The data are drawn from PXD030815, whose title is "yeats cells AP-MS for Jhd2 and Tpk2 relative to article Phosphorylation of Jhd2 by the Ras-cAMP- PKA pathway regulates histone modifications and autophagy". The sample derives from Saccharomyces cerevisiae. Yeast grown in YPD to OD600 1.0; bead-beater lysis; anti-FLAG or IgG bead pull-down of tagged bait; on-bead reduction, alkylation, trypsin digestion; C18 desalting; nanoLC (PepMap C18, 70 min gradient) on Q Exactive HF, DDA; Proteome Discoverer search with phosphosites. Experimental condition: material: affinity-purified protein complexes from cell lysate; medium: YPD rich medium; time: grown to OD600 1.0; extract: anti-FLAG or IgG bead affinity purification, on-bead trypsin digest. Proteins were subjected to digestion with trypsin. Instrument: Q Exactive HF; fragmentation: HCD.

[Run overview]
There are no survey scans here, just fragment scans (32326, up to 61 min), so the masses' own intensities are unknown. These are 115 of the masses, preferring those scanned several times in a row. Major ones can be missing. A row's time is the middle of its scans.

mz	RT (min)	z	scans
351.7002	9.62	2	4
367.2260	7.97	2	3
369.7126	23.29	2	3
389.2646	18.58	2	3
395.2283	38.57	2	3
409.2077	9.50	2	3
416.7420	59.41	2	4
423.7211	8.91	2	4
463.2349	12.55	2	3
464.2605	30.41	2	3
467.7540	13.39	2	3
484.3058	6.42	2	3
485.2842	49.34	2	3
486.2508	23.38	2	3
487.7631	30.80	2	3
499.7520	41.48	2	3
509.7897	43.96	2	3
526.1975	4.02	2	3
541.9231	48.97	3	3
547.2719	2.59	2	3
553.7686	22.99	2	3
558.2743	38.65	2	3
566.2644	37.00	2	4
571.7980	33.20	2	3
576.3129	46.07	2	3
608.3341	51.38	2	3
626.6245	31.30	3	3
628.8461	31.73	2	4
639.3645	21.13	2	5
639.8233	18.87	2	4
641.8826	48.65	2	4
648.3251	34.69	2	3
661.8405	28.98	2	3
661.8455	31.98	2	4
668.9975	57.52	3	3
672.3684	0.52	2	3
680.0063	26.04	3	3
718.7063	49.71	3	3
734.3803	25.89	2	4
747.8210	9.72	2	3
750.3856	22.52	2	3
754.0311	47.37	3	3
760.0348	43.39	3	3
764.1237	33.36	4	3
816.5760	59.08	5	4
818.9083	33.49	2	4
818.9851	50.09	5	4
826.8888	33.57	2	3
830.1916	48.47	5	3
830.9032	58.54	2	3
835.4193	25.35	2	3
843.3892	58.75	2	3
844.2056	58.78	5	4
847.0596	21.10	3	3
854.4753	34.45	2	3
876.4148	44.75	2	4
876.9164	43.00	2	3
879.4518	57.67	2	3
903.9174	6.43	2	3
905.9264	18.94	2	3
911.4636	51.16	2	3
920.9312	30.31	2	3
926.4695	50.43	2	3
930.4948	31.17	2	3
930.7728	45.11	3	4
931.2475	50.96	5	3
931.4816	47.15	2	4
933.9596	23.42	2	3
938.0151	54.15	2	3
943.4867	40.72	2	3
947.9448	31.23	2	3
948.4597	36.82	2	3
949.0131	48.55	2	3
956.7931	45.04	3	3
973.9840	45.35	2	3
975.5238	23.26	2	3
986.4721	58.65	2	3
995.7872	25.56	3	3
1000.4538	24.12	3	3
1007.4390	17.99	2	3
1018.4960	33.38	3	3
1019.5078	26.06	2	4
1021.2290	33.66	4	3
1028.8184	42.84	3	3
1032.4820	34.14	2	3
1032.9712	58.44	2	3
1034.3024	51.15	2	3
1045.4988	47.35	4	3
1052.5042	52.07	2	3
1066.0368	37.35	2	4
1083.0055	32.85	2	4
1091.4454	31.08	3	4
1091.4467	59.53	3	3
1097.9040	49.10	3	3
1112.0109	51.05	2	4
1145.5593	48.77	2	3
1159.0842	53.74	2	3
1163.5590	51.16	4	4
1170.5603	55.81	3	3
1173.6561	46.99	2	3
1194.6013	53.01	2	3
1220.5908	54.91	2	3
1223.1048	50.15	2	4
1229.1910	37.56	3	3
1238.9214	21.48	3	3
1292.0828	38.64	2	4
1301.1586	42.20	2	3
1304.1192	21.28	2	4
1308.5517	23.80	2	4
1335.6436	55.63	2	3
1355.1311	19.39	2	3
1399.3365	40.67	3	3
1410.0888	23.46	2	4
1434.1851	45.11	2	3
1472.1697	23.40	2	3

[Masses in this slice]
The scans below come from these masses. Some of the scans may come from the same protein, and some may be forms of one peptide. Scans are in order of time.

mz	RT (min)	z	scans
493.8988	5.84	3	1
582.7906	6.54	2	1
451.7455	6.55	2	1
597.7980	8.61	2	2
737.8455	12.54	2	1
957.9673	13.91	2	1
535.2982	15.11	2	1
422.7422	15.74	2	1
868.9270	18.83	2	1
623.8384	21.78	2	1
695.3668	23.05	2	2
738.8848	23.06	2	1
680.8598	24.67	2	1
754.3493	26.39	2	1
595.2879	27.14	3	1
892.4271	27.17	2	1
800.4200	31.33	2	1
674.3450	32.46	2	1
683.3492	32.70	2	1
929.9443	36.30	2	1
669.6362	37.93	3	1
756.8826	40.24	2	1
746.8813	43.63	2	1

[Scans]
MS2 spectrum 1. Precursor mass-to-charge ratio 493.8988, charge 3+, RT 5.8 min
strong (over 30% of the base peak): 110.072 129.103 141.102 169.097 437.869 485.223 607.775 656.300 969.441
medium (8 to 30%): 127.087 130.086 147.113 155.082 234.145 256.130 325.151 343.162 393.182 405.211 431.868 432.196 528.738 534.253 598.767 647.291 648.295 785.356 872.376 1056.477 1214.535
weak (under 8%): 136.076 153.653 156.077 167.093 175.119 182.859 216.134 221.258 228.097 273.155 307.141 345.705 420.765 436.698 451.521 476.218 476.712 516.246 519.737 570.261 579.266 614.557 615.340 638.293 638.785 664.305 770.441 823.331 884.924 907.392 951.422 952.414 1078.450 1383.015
Fragment annotation: 147.113 y1, 234.145 y2, 405.211 y4, 534.253 y5, 648.295 y6, 785.356 y7, 393.182 y7(2+), 436.698 y8(2+), 969.441 y9, 485.223 y9(2+), 1056.477 y10, 528.738 y10(2+), 579.266 y11(2+), 1214.535 y12, 607.775 y12(2+), 656.300 y13(2+), 437.869 y13(3+), 169.097 b2, 129.103 y1-H2O, 130.086 y1-NH3, 216.134 y2-H2O, 516.246 y5-H2O, 951.422 y9-H2O, 952.414 y9-NH3, 476.218 y9-H2O(2+), 476.712 y9-NH3(2+), 519.737 y10-H2O(2+), 570.261 y11-H2O(2+), 598.767 y12-H2O(2+), 647.291 y13-H2O(2+), 141.102 a2, 127.087 internal PG-CO, 155.082 internal PG, 256.130 internal PGT, 343.162 internal PGTS, 110.072 imm. H
Top candidate: PAPGTSPSHNEGNSK 0.99

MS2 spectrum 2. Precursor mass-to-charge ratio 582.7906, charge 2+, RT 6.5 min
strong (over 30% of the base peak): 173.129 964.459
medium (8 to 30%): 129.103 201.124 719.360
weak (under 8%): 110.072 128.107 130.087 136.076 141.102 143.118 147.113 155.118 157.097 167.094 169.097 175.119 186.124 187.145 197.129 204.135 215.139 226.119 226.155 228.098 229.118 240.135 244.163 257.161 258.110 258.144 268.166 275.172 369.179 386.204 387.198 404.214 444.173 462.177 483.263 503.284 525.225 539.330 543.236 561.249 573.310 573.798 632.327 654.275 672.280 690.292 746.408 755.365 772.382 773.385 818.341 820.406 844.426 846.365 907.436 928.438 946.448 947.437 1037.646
Fragment annotation: 147.113 y1, 275.172 y2, 404.214 y3, 503.284 y4, 632.327 y5, 719.360 y6, 820.406 y7, 907.436 y8, 964.459 y9, 201.124 b2, 258.144 b3, 129.103 y1-H2O, 130.087 y1-NH3, 257.161 y2-H2O, 386.204 y3-H2O, 946.448 y9-H2O, 947.437 y9-NH3, 240.135 b3-H2O, 173.129 a2, 157.097 internal VG, 229.118 internal EV, 258.110 internal EQ
Top candidate: TVGSTSEVEQK 0.99

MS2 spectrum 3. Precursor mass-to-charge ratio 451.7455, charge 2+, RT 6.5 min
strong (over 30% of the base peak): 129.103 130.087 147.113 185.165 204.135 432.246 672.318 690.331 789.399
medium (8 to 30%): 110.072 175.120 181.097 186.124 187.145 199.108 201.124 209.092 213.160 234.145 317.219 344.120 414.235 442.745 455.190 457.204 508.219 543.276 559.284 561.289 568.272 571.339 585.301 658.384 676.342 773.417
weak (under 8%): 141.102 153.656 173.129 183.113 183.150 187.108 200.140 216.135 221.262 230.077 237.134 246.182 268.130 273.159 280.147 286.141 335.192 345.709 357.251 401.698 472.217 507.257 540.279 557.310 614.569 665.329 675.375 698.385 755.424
Fragment annotation: 147.113 y1, 234.145 y2, 335.192 y3, 432.246 y4, 561.289 y5, 690.331 y6, 789.399 y7, 213.160 b2, 129.103 y1-H2O, 130.087 y1-NH3, 216.135 y2-H2O, 414.235 y4-H2O, 543.276 y5-H2O, 672.318 y6-H2O, 185.165 a2, 181.097 internal PT-H2O, 199.108 internal PT, 268.130 internal PTS-H2O, 286.141 internal PTS
Top candidate: IVEEPTSK 0.99

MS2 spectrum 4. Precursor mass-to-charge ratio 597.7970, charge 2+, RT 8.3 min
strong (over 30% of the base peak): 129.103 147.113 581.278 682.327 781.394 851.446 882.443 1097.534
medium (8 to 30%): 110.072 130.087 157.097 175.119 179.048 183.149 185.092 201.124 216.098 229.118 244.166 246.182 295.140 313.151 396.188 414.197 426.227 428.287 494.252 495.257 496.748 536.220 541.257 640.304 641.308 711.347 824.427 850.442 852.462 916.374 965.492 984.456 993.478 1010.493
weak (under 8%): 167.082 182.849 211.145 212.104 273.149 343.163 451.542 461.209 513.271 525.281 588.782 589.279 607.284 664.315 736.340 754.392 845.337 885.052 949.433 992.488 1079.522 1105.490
Fragment annotation: 147.113 y1, 244.166 y2, 525.281 y4, 640.304 y5, 711.347 y6, 824.427 y7, 984.456 y8, 541.257 y9(2+), 211.145 b2, 129.103 y1-H2O, 130.087 y1-NH3, 183.149 a2, 110.072 imm. H
Top candidate: IPC(+57.02)LADSH(+57.02)PK 0.40

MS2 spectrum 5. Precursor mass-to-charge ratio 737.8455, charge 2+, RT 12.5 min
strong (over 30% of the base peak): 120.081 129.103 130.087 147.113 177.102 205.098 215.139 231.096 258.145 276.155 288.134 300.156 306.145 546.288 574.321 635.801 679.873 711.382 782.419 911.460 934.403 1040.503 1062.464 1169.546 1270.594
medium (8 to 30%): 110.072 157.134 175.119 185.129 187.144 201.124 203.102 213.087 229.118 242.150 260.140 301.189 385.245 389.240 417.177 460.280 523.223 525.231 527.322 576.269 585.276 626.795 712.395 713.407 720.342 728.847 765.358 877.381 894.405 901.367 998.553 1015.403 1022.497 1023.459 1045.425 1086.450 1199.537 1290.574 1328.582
Fragment annotation: 147.113 y1, 276.155 y2, 389.240 y3, 460.280 y4, 574.321 y5, 711.382 y6, 782.419 y7, 911.460 y8, 1040.503 y9, 1169.546 y10, 585.276 y10(2+), 1270.594 y11, 635.801 y11(2+), 205.098 b2, 306.145 b3, 901.367 b8, 1086.450 b10, 1199.537 b11, 1328.582 b12, 129.103 y1-H2O, 130.087 y1-NH3, 258.145 y2-H2O, 1022.497 y9-H2O, 576.269 y10-H2O(2+), 626.795 y11-H2O(2+), 288.134 b3-H2O, 417.177 b4-H2O, 177.102 a2, 728.847 precursor-H2O(2+), 157.134 internal AL-CO, 185.129 internal AL, 203.102 internal TE-CO, 213.087 internal TE-H2O, 231.096 internal TE, 110.072 imm. H, 120.081 imm. F
Top candidate: GFTEEEAHNALEK 0.99

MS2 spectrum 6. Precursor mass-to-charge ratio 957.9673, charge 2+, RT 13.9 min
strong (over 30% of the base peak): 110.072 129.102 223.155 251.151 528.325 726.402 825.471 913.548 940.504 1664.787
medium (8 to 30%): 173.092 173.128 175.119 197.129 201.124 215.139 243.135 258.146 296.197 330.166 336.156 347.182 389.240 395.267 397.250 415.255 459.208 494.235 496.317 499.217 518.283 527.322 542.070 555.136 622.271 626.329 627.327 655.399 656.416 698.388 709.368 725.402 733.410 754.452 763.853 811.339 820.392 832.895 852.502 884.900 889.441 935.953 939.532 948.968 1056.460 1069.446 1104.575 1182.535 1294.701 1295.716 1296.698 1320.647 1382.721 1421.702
Fragment annotation: 389.240 y3, 518.283 y4, 733.410 y6, 1104.575 y9, 1320.647 y11, 1421.702 y12, 1664.787 y14, 832.895 y14(2+), 889.441 y15(2+), 251.151 b2, 494.235 b4, 1069.446 b9, 1182.535 b10, 763.853 b13(2+), 820.392 b14(2+), 129.102 y1-H2O, 258.146 y2-H2O, 347.182 b3-H2O, 223.155 a2, 948.968 precursor-H2O(2+), 330.166 internal EIS, 459.208 internal EEIS, 110.072 imm. H
Top candidate: HINETTDEEISKELEK 0.99

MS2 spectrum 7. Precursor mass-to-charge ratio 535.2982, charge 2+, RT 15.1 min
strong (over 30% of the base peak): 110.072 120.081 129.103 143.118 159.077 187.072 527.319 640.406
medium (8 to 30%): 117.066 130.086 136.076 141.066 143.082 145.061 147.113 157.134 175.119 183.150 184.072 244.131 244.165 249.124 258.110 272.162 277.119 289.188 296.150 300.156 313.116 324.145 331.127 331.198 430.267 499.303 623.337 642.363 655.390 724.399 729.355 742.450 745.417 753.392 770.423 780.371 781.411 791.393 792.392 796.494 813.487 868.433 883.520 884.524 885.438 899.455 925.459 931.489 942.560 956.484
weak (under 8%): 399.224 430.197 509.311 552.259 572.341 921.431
Fragment annotation: 147.113 y1, 430.267 y4, 527.319 y5, 640.406 y6, 796.494 y8, 883.520 y9, 187.072 b2, 331.127 b4, 430.197 b5, 129.103 y1-H2O, 130.086 y1-NH3, 509.311 y5-H2O, 313.116 b4-H2O, 159.077 a2, 244.131 internal SGV
Top candidate: DASGVLPPVSK 0.99

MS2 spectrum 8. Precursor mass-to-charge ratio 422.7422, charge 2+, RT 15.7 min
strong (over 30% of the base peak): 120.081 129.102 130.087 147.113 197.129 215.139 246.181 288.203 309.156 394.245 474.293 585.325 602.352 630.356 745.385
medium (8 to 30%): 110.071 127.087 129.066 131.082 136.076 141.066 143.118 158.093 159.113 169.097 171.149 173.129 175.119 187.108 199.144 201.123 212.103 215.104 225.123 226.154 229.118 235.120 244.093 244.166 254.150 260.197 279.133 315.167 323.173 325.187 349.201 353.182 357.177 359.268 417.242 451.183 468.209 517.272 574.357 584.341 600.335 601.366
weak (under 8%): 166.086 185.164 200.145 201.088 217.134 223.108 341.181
Fragment annotation: 147.113 y1, 246.181 y2, 359.268 y3, 474.293 y4, 602.352 y5, 129.102 y1-H2O, 130.087 y1-NH3, 584.341 y5-H2O, 585.325 y5-NH3, 225.123 b2-H2O, 353.182 b3-H2O, 468.209 b4-H2O, 215.139 a2, 357.177 internal LQD
Top candidate: ELQDLVK 0.99

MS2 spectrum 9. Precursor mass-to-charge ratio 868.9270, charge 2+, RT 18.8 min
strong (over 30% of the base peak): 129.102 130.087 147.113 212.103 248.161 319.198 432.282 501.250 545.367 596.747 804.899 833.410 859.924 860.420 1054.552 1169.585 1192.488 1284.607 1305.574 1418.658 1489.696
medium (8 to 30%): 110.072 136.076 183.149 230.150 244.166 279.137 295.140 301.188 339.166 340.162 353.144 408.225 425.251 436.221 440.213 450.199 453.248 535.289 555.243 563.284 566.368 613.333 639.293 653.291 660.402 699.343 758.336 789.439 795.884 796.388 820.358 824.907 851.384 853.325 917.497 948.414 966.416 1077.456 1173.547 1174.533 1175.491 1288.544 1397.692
Fragment annotation: 147.113 y1, 248.161 y2, 319.198 y3, 432.282 y4, 545.367 y5, 789.439 y7, 917.497 y8, 1054.552 y9, 1169.585 y10, 1284.607 y11, 1397.692 y12, 699.343 y12(2+), 804.899 y14(2+), 833.410 y15(2+), 340.162 b4, 453.248 b5, 820.358 b8, 948.414 b9, 1077.456 b10, 1192.488 b11, 596.747 b11(2+), 1305.574 b12, 653.291 b12(2+), 1418.658 b13, 1489.696 b14, 129.102 y1-H2O, 130.087 y1-NH3, 230.150 y2-H2O, 301.188 y3-H2O, 796.388 y14-NH3(2+), 436.221 b5-NH3, 1288.544 b12-NH3, 425.251 a5, 859.924 precursor-H2O(2+), 860.420 precursor-NH3(2+), 212.103 internal PN, 440.213 internal PNLD, 555.243 internal PNLDD, 110.072 imm. H
Top candidate: AGPNLDDHQEDLLATK 0.99

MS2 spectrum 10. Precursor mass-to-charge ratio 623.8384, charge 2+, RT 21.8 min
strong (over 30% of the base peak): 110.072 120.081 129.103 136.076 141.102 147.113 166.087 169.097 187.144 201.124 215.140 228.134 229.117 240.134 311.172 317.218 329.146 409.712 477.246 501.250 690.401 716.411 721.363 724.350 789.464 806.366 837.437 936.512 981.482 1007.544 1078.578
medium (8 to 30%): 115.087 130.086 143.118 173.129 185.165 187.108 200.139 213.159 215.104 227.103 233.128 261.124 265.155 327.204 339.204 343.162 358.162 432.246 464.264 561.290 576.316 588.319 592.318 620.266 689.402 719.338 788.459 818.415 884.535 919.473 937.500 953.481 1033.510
Fragment annotation: 147.113 y1, 317.218 y3, 432.246 y4, 561.290 y5, 724.350 y6, 837.437 y7, 936.512 y8, 1007.544 y9, 1078.578 y10, 588.319 y11(2+), 169.097 b2, 240.134 b3, 311.172 b4, 129.103 y1-H2O, 130.086 y1-NH3, 919.473 y8-NH3, 141.102 a2, 339.204 internal PAAV, 136.076 imm. Y
Top candidate: APAAVLYEDGLK 0.99

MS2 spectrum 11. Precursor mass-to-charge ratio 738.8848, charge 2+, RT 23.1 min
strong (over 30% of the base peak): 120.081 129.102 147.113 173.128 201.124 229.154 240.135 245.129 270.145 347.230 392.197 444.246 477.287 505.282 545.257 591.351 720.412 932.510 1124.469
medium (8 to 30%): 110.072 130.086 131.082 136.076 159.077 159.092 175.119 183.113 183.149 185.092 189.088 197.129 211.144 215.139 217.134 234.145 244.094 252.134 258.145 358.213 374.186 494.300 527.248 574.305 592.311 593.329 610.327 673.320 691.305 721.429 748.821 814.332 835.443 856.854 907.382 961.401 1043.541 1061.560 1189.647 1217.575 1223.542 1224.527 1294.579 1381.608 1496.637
Fragment annotation: 147.113 y1, 593.329 y5, 932.510 y8, 1061.560 y9, 1189.647 y10, 159.077 b2, 545.257 b5, 1217.575 b11, 129.102 y1-H2O, 130.086 y1-NH3, 1043.541 y9-H2O, 527.248 b5-H2O, 131.082 a2, 673.320 internal PEIFDA, 120.081 imm. F
Top candidate: SAEKEPEIFDAIK 0.99

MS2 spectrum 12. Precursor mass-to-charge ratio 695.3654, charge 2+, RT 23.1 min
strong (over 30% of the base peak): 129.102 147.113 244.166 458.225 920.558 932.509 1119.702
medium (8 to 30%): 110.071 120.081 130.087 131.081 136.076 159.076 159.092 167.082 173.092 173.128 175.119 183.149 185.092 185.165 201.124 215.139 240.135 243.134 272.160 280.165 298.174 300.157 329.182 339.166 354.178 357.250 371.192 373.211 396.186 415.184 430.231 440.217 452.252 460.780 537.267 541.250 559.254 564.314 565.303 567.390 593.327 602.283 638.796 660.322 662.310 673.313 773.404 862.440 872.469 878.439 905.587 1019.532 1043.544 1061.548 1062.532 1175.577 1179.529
Relative to scan 11, this peptide measures about 87.04 Da lighter. Shared peaks include that scan's y1, y5, y8 and y9. Shifted by that mass: that scan's b5 to 458.225 (b4 here).
Fragment annotation: 147.113 y1, 593.327 y5, 932.509 y8, 1061.548 y9, 329.182 b3, 458.225 b4, 129.102 y1-H2O, 130.087 y1-NH3, 1043.544 y9-H2O, 440.217 b4-H2O, 537.267 b5-H2O, 173.092 a2, 430.231 a4, 300.157 internal DAI, 602.283 internal PEIFD, 120.081 imm. F
Top candidate: AEKEPEIFDAIK 0.75

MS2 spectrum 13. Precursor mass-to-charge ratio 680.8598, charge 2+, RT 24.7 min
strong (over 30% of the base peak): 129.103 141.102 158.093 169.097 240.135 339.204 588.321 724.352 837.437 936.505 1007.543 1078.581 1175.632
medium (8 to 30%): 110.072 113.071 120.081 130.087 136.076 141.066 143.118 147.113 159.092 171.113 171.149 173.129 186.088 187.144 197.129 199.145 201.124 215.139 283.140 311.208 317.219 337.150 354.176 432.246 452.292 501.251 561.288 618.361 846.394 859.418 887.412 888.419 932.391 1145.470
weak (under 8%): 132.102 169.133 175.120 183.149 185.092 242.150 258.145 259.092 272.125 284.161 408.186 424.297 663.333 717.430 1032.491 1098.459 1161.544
Relative to scan 10, this peptide measures about 114.04 Da heavier. The peaks in common include that scan's y4, y5, y6, y7, y8, y9, y10 and y11(2+). Moved by the same mass: that scan's b2 to 283.140 (b3 here), b3 to 354.176 (b4 here).
Fragment annotation: 147.113 y1, 317.219 y3, 432.246 y4, 561.288 y5, 724.352 y6, 837.437 y7, 936.505 y8, 1007.543 y9, 1078.581 y10, 1175.632 y11, 588.321 y11(2+), 186.088 b2, 283.140 b3, 354.176 b4, 129.103 y1-H2O, 130.087 y1-NH3, 337.150 b4-NH3, 408.186 b5-NH3, 158.093 a2, 141.102 internal AP-CO, 143.118 internal AV-CO, 169.097 internal AP, 171.113 internal AV, 240.135 internal APA, 242.150 internal AAV, 339.204 internal PAAV, 136.076 imm. Y
Top candidate: NAPAAVLYEDGLK 0.99

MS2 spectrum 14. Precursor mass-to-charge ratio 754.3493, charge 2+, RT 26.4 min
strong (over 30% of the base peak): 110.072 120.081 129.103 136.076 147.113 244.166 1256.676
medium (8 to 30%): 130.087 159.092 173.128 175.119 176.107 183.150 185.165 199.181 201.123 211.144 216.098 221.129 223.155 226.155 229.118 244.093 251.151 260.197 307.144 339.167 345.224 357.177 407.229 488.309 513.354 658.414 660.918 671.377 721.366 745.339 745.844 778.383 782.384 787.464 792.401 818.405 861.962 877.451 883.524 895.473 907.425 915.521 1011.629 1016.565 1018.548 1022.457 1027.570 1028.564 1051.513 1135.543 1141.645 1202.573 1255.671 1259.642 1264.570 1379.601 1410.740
Fragment annotation: 175.119 y1, 345.224 y3, 721.366 y6, 792.401 y7, 907.425 y8, 1022.457 y9, 1135.543 y10, 1264.570 y11, 1379.601 y12, 745.339 precursor-H2O(2+), 745.844 precursor-NH3(2+), 120.081 imm. F
Top candidate: KDELDDAFNDVAR 0.90

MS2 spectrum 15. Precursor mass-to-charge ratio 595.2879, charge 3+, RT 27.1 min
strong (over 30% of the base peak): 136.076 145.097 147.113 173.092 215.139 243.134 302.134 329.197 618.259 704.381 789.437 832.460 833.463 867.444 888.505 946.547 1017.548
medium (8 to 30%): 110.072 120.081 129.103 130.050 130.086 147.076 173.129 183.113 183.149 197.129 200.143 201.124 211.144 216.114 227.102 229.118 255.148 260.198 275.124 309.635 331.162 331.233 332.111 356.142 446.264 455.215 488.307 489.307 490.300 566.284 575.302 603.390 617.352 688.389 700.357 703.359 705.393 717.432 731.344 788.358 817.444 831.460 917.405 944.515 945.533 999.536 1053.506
Fragment annotation: 147.113 y1, 260.198 y2, 488.307 y4, 617.352 y5, 704.381 y6, 867.444 y7, 1053.506 y9, 275.124 b2, 618.259 b5, 309.635 b5(2+), 731.344 b6, 788.358 b7, 917.405 b8, 129.103 y1-H2O, 130.086 y1-NH3, 332.111 internal SED, 110.072 imm. H, 136.076 imm. Y
Top candidate: HHVEDLGEYSEDLLK 0.99

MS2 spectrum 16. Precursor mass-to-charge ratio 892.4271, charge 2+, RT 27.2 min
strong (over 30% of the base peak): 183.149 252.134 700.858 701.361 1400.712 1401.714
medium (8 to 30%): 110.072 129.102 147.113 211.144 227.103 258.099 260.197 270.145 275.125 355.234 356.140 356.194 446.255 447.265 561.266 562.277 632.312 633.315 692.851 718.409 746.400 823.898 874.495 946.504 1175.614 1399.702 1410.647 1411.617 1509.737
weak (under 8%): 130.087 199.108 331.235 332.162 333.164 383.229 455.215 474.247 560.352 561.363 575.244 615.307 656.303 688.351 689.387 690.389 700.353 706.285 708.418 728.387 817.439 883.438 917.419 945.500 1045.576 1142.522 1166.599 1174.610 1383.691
Same neutral mass as scan 15, at another charge and at about the same time. Shared peaks include that scan's b2, b8, y1 and y2.
Fragment annotation: 147.113 y1, 260.197 y2, 1166.599 y10, 1410.647 y12, 1509.737 y13, 823.898 y14(2+), 275.125 b2, 917.419 b8, 706.285 b12(2+), 129.102 y1-H2O, 130.087 y1-NH3, 632.312 y11-H2O(2+), 575.244 b10-H2O(2+), 883.438 precursor-H2O(2+), 110.072 imm. H
Top candidate: HHVEDLGEYSEDLLK 0.99

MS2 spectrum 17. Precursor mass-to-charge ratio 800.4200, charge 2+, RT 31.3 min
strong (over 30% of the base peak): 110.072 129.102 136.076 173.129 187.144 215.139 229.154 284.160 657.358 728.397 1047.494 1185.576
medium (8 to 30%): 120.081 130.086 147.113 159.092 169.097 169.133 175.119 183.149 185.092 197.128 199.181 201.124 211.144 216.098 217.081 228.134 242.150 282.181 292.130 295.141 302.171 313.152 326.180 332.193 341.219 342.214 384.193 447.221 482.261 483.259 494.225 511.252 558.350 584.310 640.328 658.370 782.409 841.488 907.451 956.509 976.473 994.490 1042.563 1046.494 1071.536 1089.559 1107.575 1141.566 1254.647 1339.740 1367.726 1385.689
Fragment annotation: 147.113 y1, 332.193 y3, 447.221 y4, 657.358 y6, 728.397 y7, 841.488 y8, 956.509 y9, 1071.536 y10, 1185.576 y11, 1385.689 y13, 215.139 b2, 302.171 b3, 129.102 y1-H2O, 130.086 y1-NH3, 201.124 y2-NH3, 640.328 y6-NH3, 197.128 b2-H2O, 284.160 b3-H2O, 187.144 a2, 282.181 internal LAP, 511.252 internal PIDNA
Top candidate: TLSINDDLAPIDNAK 0.90

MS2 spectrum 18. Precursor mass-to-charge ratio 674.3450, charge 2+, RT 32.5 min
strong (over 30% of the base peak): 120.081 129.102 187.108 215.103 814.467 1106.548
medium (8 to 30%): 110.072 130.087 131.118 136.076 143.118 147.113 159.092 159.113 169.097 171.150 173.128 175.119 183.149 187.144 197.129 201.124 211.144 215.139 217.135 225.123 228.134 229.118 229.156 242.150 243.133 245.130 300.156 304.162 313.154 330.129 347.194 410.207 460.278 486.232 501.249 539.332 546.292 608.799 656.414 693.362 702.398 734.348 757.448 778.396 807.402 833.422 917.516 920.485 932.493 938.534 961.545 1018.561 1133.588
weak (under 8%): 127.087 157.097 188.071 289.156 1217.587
Fragment annotation: 175.119 y1, 304.162 y2, 546.292 y4, 693.362 y5, 807.402 y6, 920.485 y7, 1106.548 y9, 242.150 b2, 1217.587 y10-NH3, 608.799 y10-H2O(2+), 225.123 b2-NH3, 410.207 b4-H2O, 300.156 internal GEL, 120.081 imm. F
Top candidate: LQGELNFIEER 0.90

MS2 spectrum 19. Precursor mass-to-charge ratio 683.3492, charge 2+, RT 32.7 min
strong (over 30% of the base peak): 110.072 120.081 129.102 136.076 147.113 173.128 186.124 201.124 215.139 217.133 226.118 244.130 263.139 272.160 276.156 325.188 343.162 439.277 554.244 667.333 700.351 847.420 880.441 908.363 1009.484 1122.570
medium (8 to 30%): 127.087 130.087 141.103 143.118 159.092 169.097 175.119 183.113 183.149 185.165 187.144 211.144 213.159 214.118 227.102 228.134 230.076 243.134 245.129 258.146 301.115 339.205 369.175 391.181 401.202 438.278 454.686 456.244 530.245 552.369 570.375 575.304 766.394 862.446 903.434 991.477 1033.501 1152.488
Fragment annotation: 147.113 y1, 276.156 y2, 391.181 y3, 554.244 y4, 667.333 y5, 766.394 y6, 880.441 y7, 1009.484 y8, 1122.570 y9, 244.130 b3, 129.102 y1-H2O, 130.087 y1-NH3, 258.146 y2-H2O, 991.477 y8-H2O, 226.118 b3-H2O, 339.205 b4-H2O, 343.162 internal ENV, 456.244 internal VLEN, 136.076 imm. Y
Top candidate: GSVLENVIYDEK 0.99

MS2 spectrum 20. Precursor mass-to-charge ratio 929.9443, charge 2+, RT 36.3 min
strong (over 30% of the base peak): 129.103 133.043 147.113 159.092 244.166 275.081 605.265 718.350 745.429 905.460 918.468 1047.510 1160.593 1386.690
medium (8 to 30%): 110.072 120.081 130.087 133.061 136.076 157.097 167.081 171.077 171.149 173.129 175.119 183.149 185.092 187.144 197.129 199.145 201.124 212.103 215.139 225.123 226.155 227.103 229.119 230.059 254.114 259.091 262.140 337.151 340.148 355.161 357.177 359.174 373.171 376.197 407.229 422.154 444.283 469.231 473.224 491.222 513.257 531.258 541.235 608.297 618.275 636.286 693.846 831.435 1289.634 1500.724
Fragment annotation: 175.119 y1, 376.197 y3, 491.222 y4, 605.265 y5, 718.350 y6, 831.435 y7, 918.468 y8, 1047.510 y9, 1160.593 y10, 1289.634 y11, 1386.690 y12, 693.846 y12(2+), 1500.724 y13, 199.145 b2, 359.174 b3, 473.224 b4, 171.149 a2, 469.231 internal PELE, 133.043 imm. C(cam)
Top candidate: VVC(+57.02)NPELESLINDSNR 0.90

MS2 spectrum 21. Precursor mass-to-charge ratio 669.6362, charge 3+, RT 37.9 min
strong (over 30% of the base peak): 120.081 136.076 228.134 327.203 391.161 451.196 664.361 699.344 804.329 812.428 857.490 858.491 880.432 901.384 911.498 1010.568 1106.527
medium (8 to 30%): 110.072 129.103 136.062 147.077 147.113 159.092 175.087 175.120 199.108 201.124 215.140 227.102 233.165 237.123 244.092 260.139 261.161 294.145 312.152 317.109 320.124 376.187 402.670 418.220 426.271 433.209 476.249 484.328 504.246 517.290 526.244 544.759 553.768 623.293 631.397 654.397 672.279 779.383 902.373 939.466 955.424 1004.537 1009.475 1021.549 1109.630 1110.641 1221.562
Fragment annotation: 175.120 y1, 418.220 y3, 517.290 y4, 664.361 y5, 779.383 y6, 880.432 y7, 1009.475 y8, 1106.527 y9, 553.768 y9(2+), 1221.562 y10, 955.424 y16(2+), 623.293 b6, 312.152 b6(2+), 901.384 b8, 451.196 b8(2+), 672.279 b12(2+), 544.759 y9-H2O(2+), 526.244 internal PFSGH, 110.072 imm. H, 120.081 imm. F, 136.076 imm. Y, 159.092 imm. W
Top candidate: PPFSGHYDPETDFVWGR 0.99

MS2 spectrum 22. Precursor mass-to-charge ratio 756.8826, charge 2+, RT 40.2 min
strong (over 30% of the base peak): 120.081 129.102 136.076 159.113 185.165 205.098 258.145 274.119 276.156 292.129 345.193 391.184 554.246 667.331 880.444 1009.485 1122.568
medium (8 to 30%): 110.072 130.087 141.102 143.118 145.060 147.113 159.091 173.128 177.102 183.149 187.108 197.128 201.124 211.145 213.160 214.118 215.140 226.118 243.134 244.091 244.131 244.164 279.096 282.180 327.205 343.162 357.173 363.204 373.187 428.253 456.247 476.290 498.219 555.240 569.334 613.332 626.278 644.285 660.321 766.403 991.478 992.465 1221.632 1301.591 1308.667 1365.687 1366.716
Against scan 19, this peptide measures about 147.07 Da heavier. Shared peaks include that scan's y1, y2, y3, y4, y5, y6, y7 and y8.
Fragment annotation: 147.113 y1, 276.156 y2, 391.184 y3, 554.246 y4, 667.331 y5, 766.403 y6, 880.444 y7, 1009.485 y8, 1221.632 y10, 1308.667 y11, 1365.687 y12, 205.098 b2, 292.129 b3, 129.102 y1-H2O, 130.087 y1-NH3, 258.145 y2-H2O, 991.478 y8-H2O, 992.465 y8-NH3, 274.119 b3-H2O, 373.187 b4-H2O, 177.102 a2, 145.060 internal GS, 159.113 internal SV-CO, 185.165 internal VL-CO, 187.108 internal SV, 213.160 internal VL, 214.118 internal NV, 215.140 internal LE-CO, 226.118 internal GSV-H2O, 243.134 internal LE, 244.091 internal EN, 244.131 internal GSV, 279.096 internal YD, 327.205 internal NVI, 343.162 internal ENV, 456.247 internal VLEN, 120.081 imm. F, 136.076 imm. Y
Top candidate: FGSVLENVIYDEK 0.99

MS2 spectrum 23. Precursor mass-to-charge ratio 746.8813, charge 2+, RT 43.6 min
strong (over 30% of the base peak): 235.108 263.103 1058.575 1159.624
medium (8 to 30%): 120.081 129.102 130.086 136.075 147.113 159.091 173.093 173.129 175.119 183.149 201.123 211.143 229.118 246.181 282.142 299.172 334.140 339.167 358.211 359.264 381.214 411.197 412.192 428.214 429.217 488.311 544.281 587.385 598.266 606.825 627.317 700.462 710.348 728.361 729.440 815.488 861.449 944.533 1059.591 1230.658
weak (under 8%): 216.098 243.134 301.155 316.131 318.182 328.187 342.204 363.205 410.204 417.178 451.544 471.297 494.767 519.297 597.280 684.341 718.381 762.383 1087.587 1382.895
Fragment annotation: 147.113 y1, 246.181 y2, 359.264 y3, 488.311 y4, 700.462 y6, 815.488 y7, 944.533 y8, 1058.575 y9, 1159.624 y10, 1230.658 y11, 263.103 b2, 334.140 b3, 129.102 y1-H2O, 130.086 y1-NH3, 606.825 y11-H2O(2+), 316.131 b3-H2O, 417.178 b4-H2O, 235.108 a2, 173.093 internal AT, 201.123 internal DL-CO, 216.098 internal TN, 229.118 internal DL, 243.134 internal EL, 328.187 internal DLV, 342.204 internal LVE, 120.081 imm. F
Top candidate: DFATNEDLVELVK 0.99

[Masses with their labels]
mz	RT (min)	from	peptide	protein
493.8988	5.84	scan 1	PAPGTSPSHNEGNSK	EDE1
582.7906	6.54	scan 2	TVGSTSEVEQK	PCK1
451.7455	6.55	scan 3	IVEEPTSK	PCK1
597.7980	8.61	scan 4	IPC(+57.02)LADSH(+57.02)PK (only a guess)	PCK1, if the peptide is right
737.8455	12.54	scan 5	GFTEEEAHNALEK	EDE1
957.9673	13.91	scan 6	HINETTDEEISKELEK	MRP8
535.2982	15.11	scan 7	DASGVLPPVSK	PCK1
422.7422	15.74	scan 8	ELQDLVK	MRP8
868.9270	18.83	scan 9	AGPNLDDHQEDLLATK	SEC21
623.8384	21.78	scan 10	APAAVLYEDGLK	PCK1
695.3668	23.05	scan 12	AEKEPEIFDAIK (uncertain)	PCK1, if the peptide is right
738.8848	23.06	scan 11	SAEKEPEIFDAIK	PCK1
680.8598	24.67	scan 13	NAPAAVLYEDGLK	PCK1
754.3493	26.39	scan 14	KDELDDAFNDVAR	MRP8
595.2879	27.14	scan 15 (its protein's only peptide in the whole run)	HHVEDLGEYSEDLLK	MTD1 (rests on one peptide)
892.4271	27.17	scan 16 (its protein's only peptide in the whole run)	HHVEDLGEYSEDLLK	MTD1 (rests on one peptide)
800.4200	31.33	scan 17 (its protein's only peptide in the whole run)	TLSINDDLAPIDNAK	YGR117C (rests on one peptide)
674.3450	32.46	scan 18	LQGELNFIEER	MRP8
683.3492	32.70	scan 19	GSVLENVIYDEK	PCK1
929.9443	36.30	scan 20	VVC(+57.02)NPELESLINDSNR	SEC21
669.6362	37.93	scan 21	PPFSGHYDPETDFVWGR	CPS1
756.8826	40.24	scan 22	FGSVLENVIYDEK	PCK1
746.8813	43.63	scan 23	DFATNEDLVELVK	MRP8

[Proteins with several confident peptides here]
- Scans 1 and 5: 2 peptides of EH domain-containing and endocytosis protein 1 (EDE1, P34216). These scans cover residues 1174-1188 and 1353-1365 of its 1381 residues.
- Scans 2, 3, 7, 10, 11, 13, 19 and 22: 8 peptides of Phosphoenolpyruvate carboxykinase (ATP) (PCK1, P10963). These scans cover residues 9-19, 36-48, 77-84, 295-320 and 366-376 of its 549 residues. Scans 4 and 12 may belong here too.
- Scans 6, 8, 14, 18 and 23: 5 peptides of Uncharacterized protein MRP8 (MRP8, P35719). These scans cover residues 14-20, 70-82, 84-94, 176-191 and 194-206 of its 219 residues.
- Scans 9 and 20: 2 peptides of Coatomer subunit gamma (SEC21, P32074). These scans cover residues 341-356 and 655-670 of its 935 residues.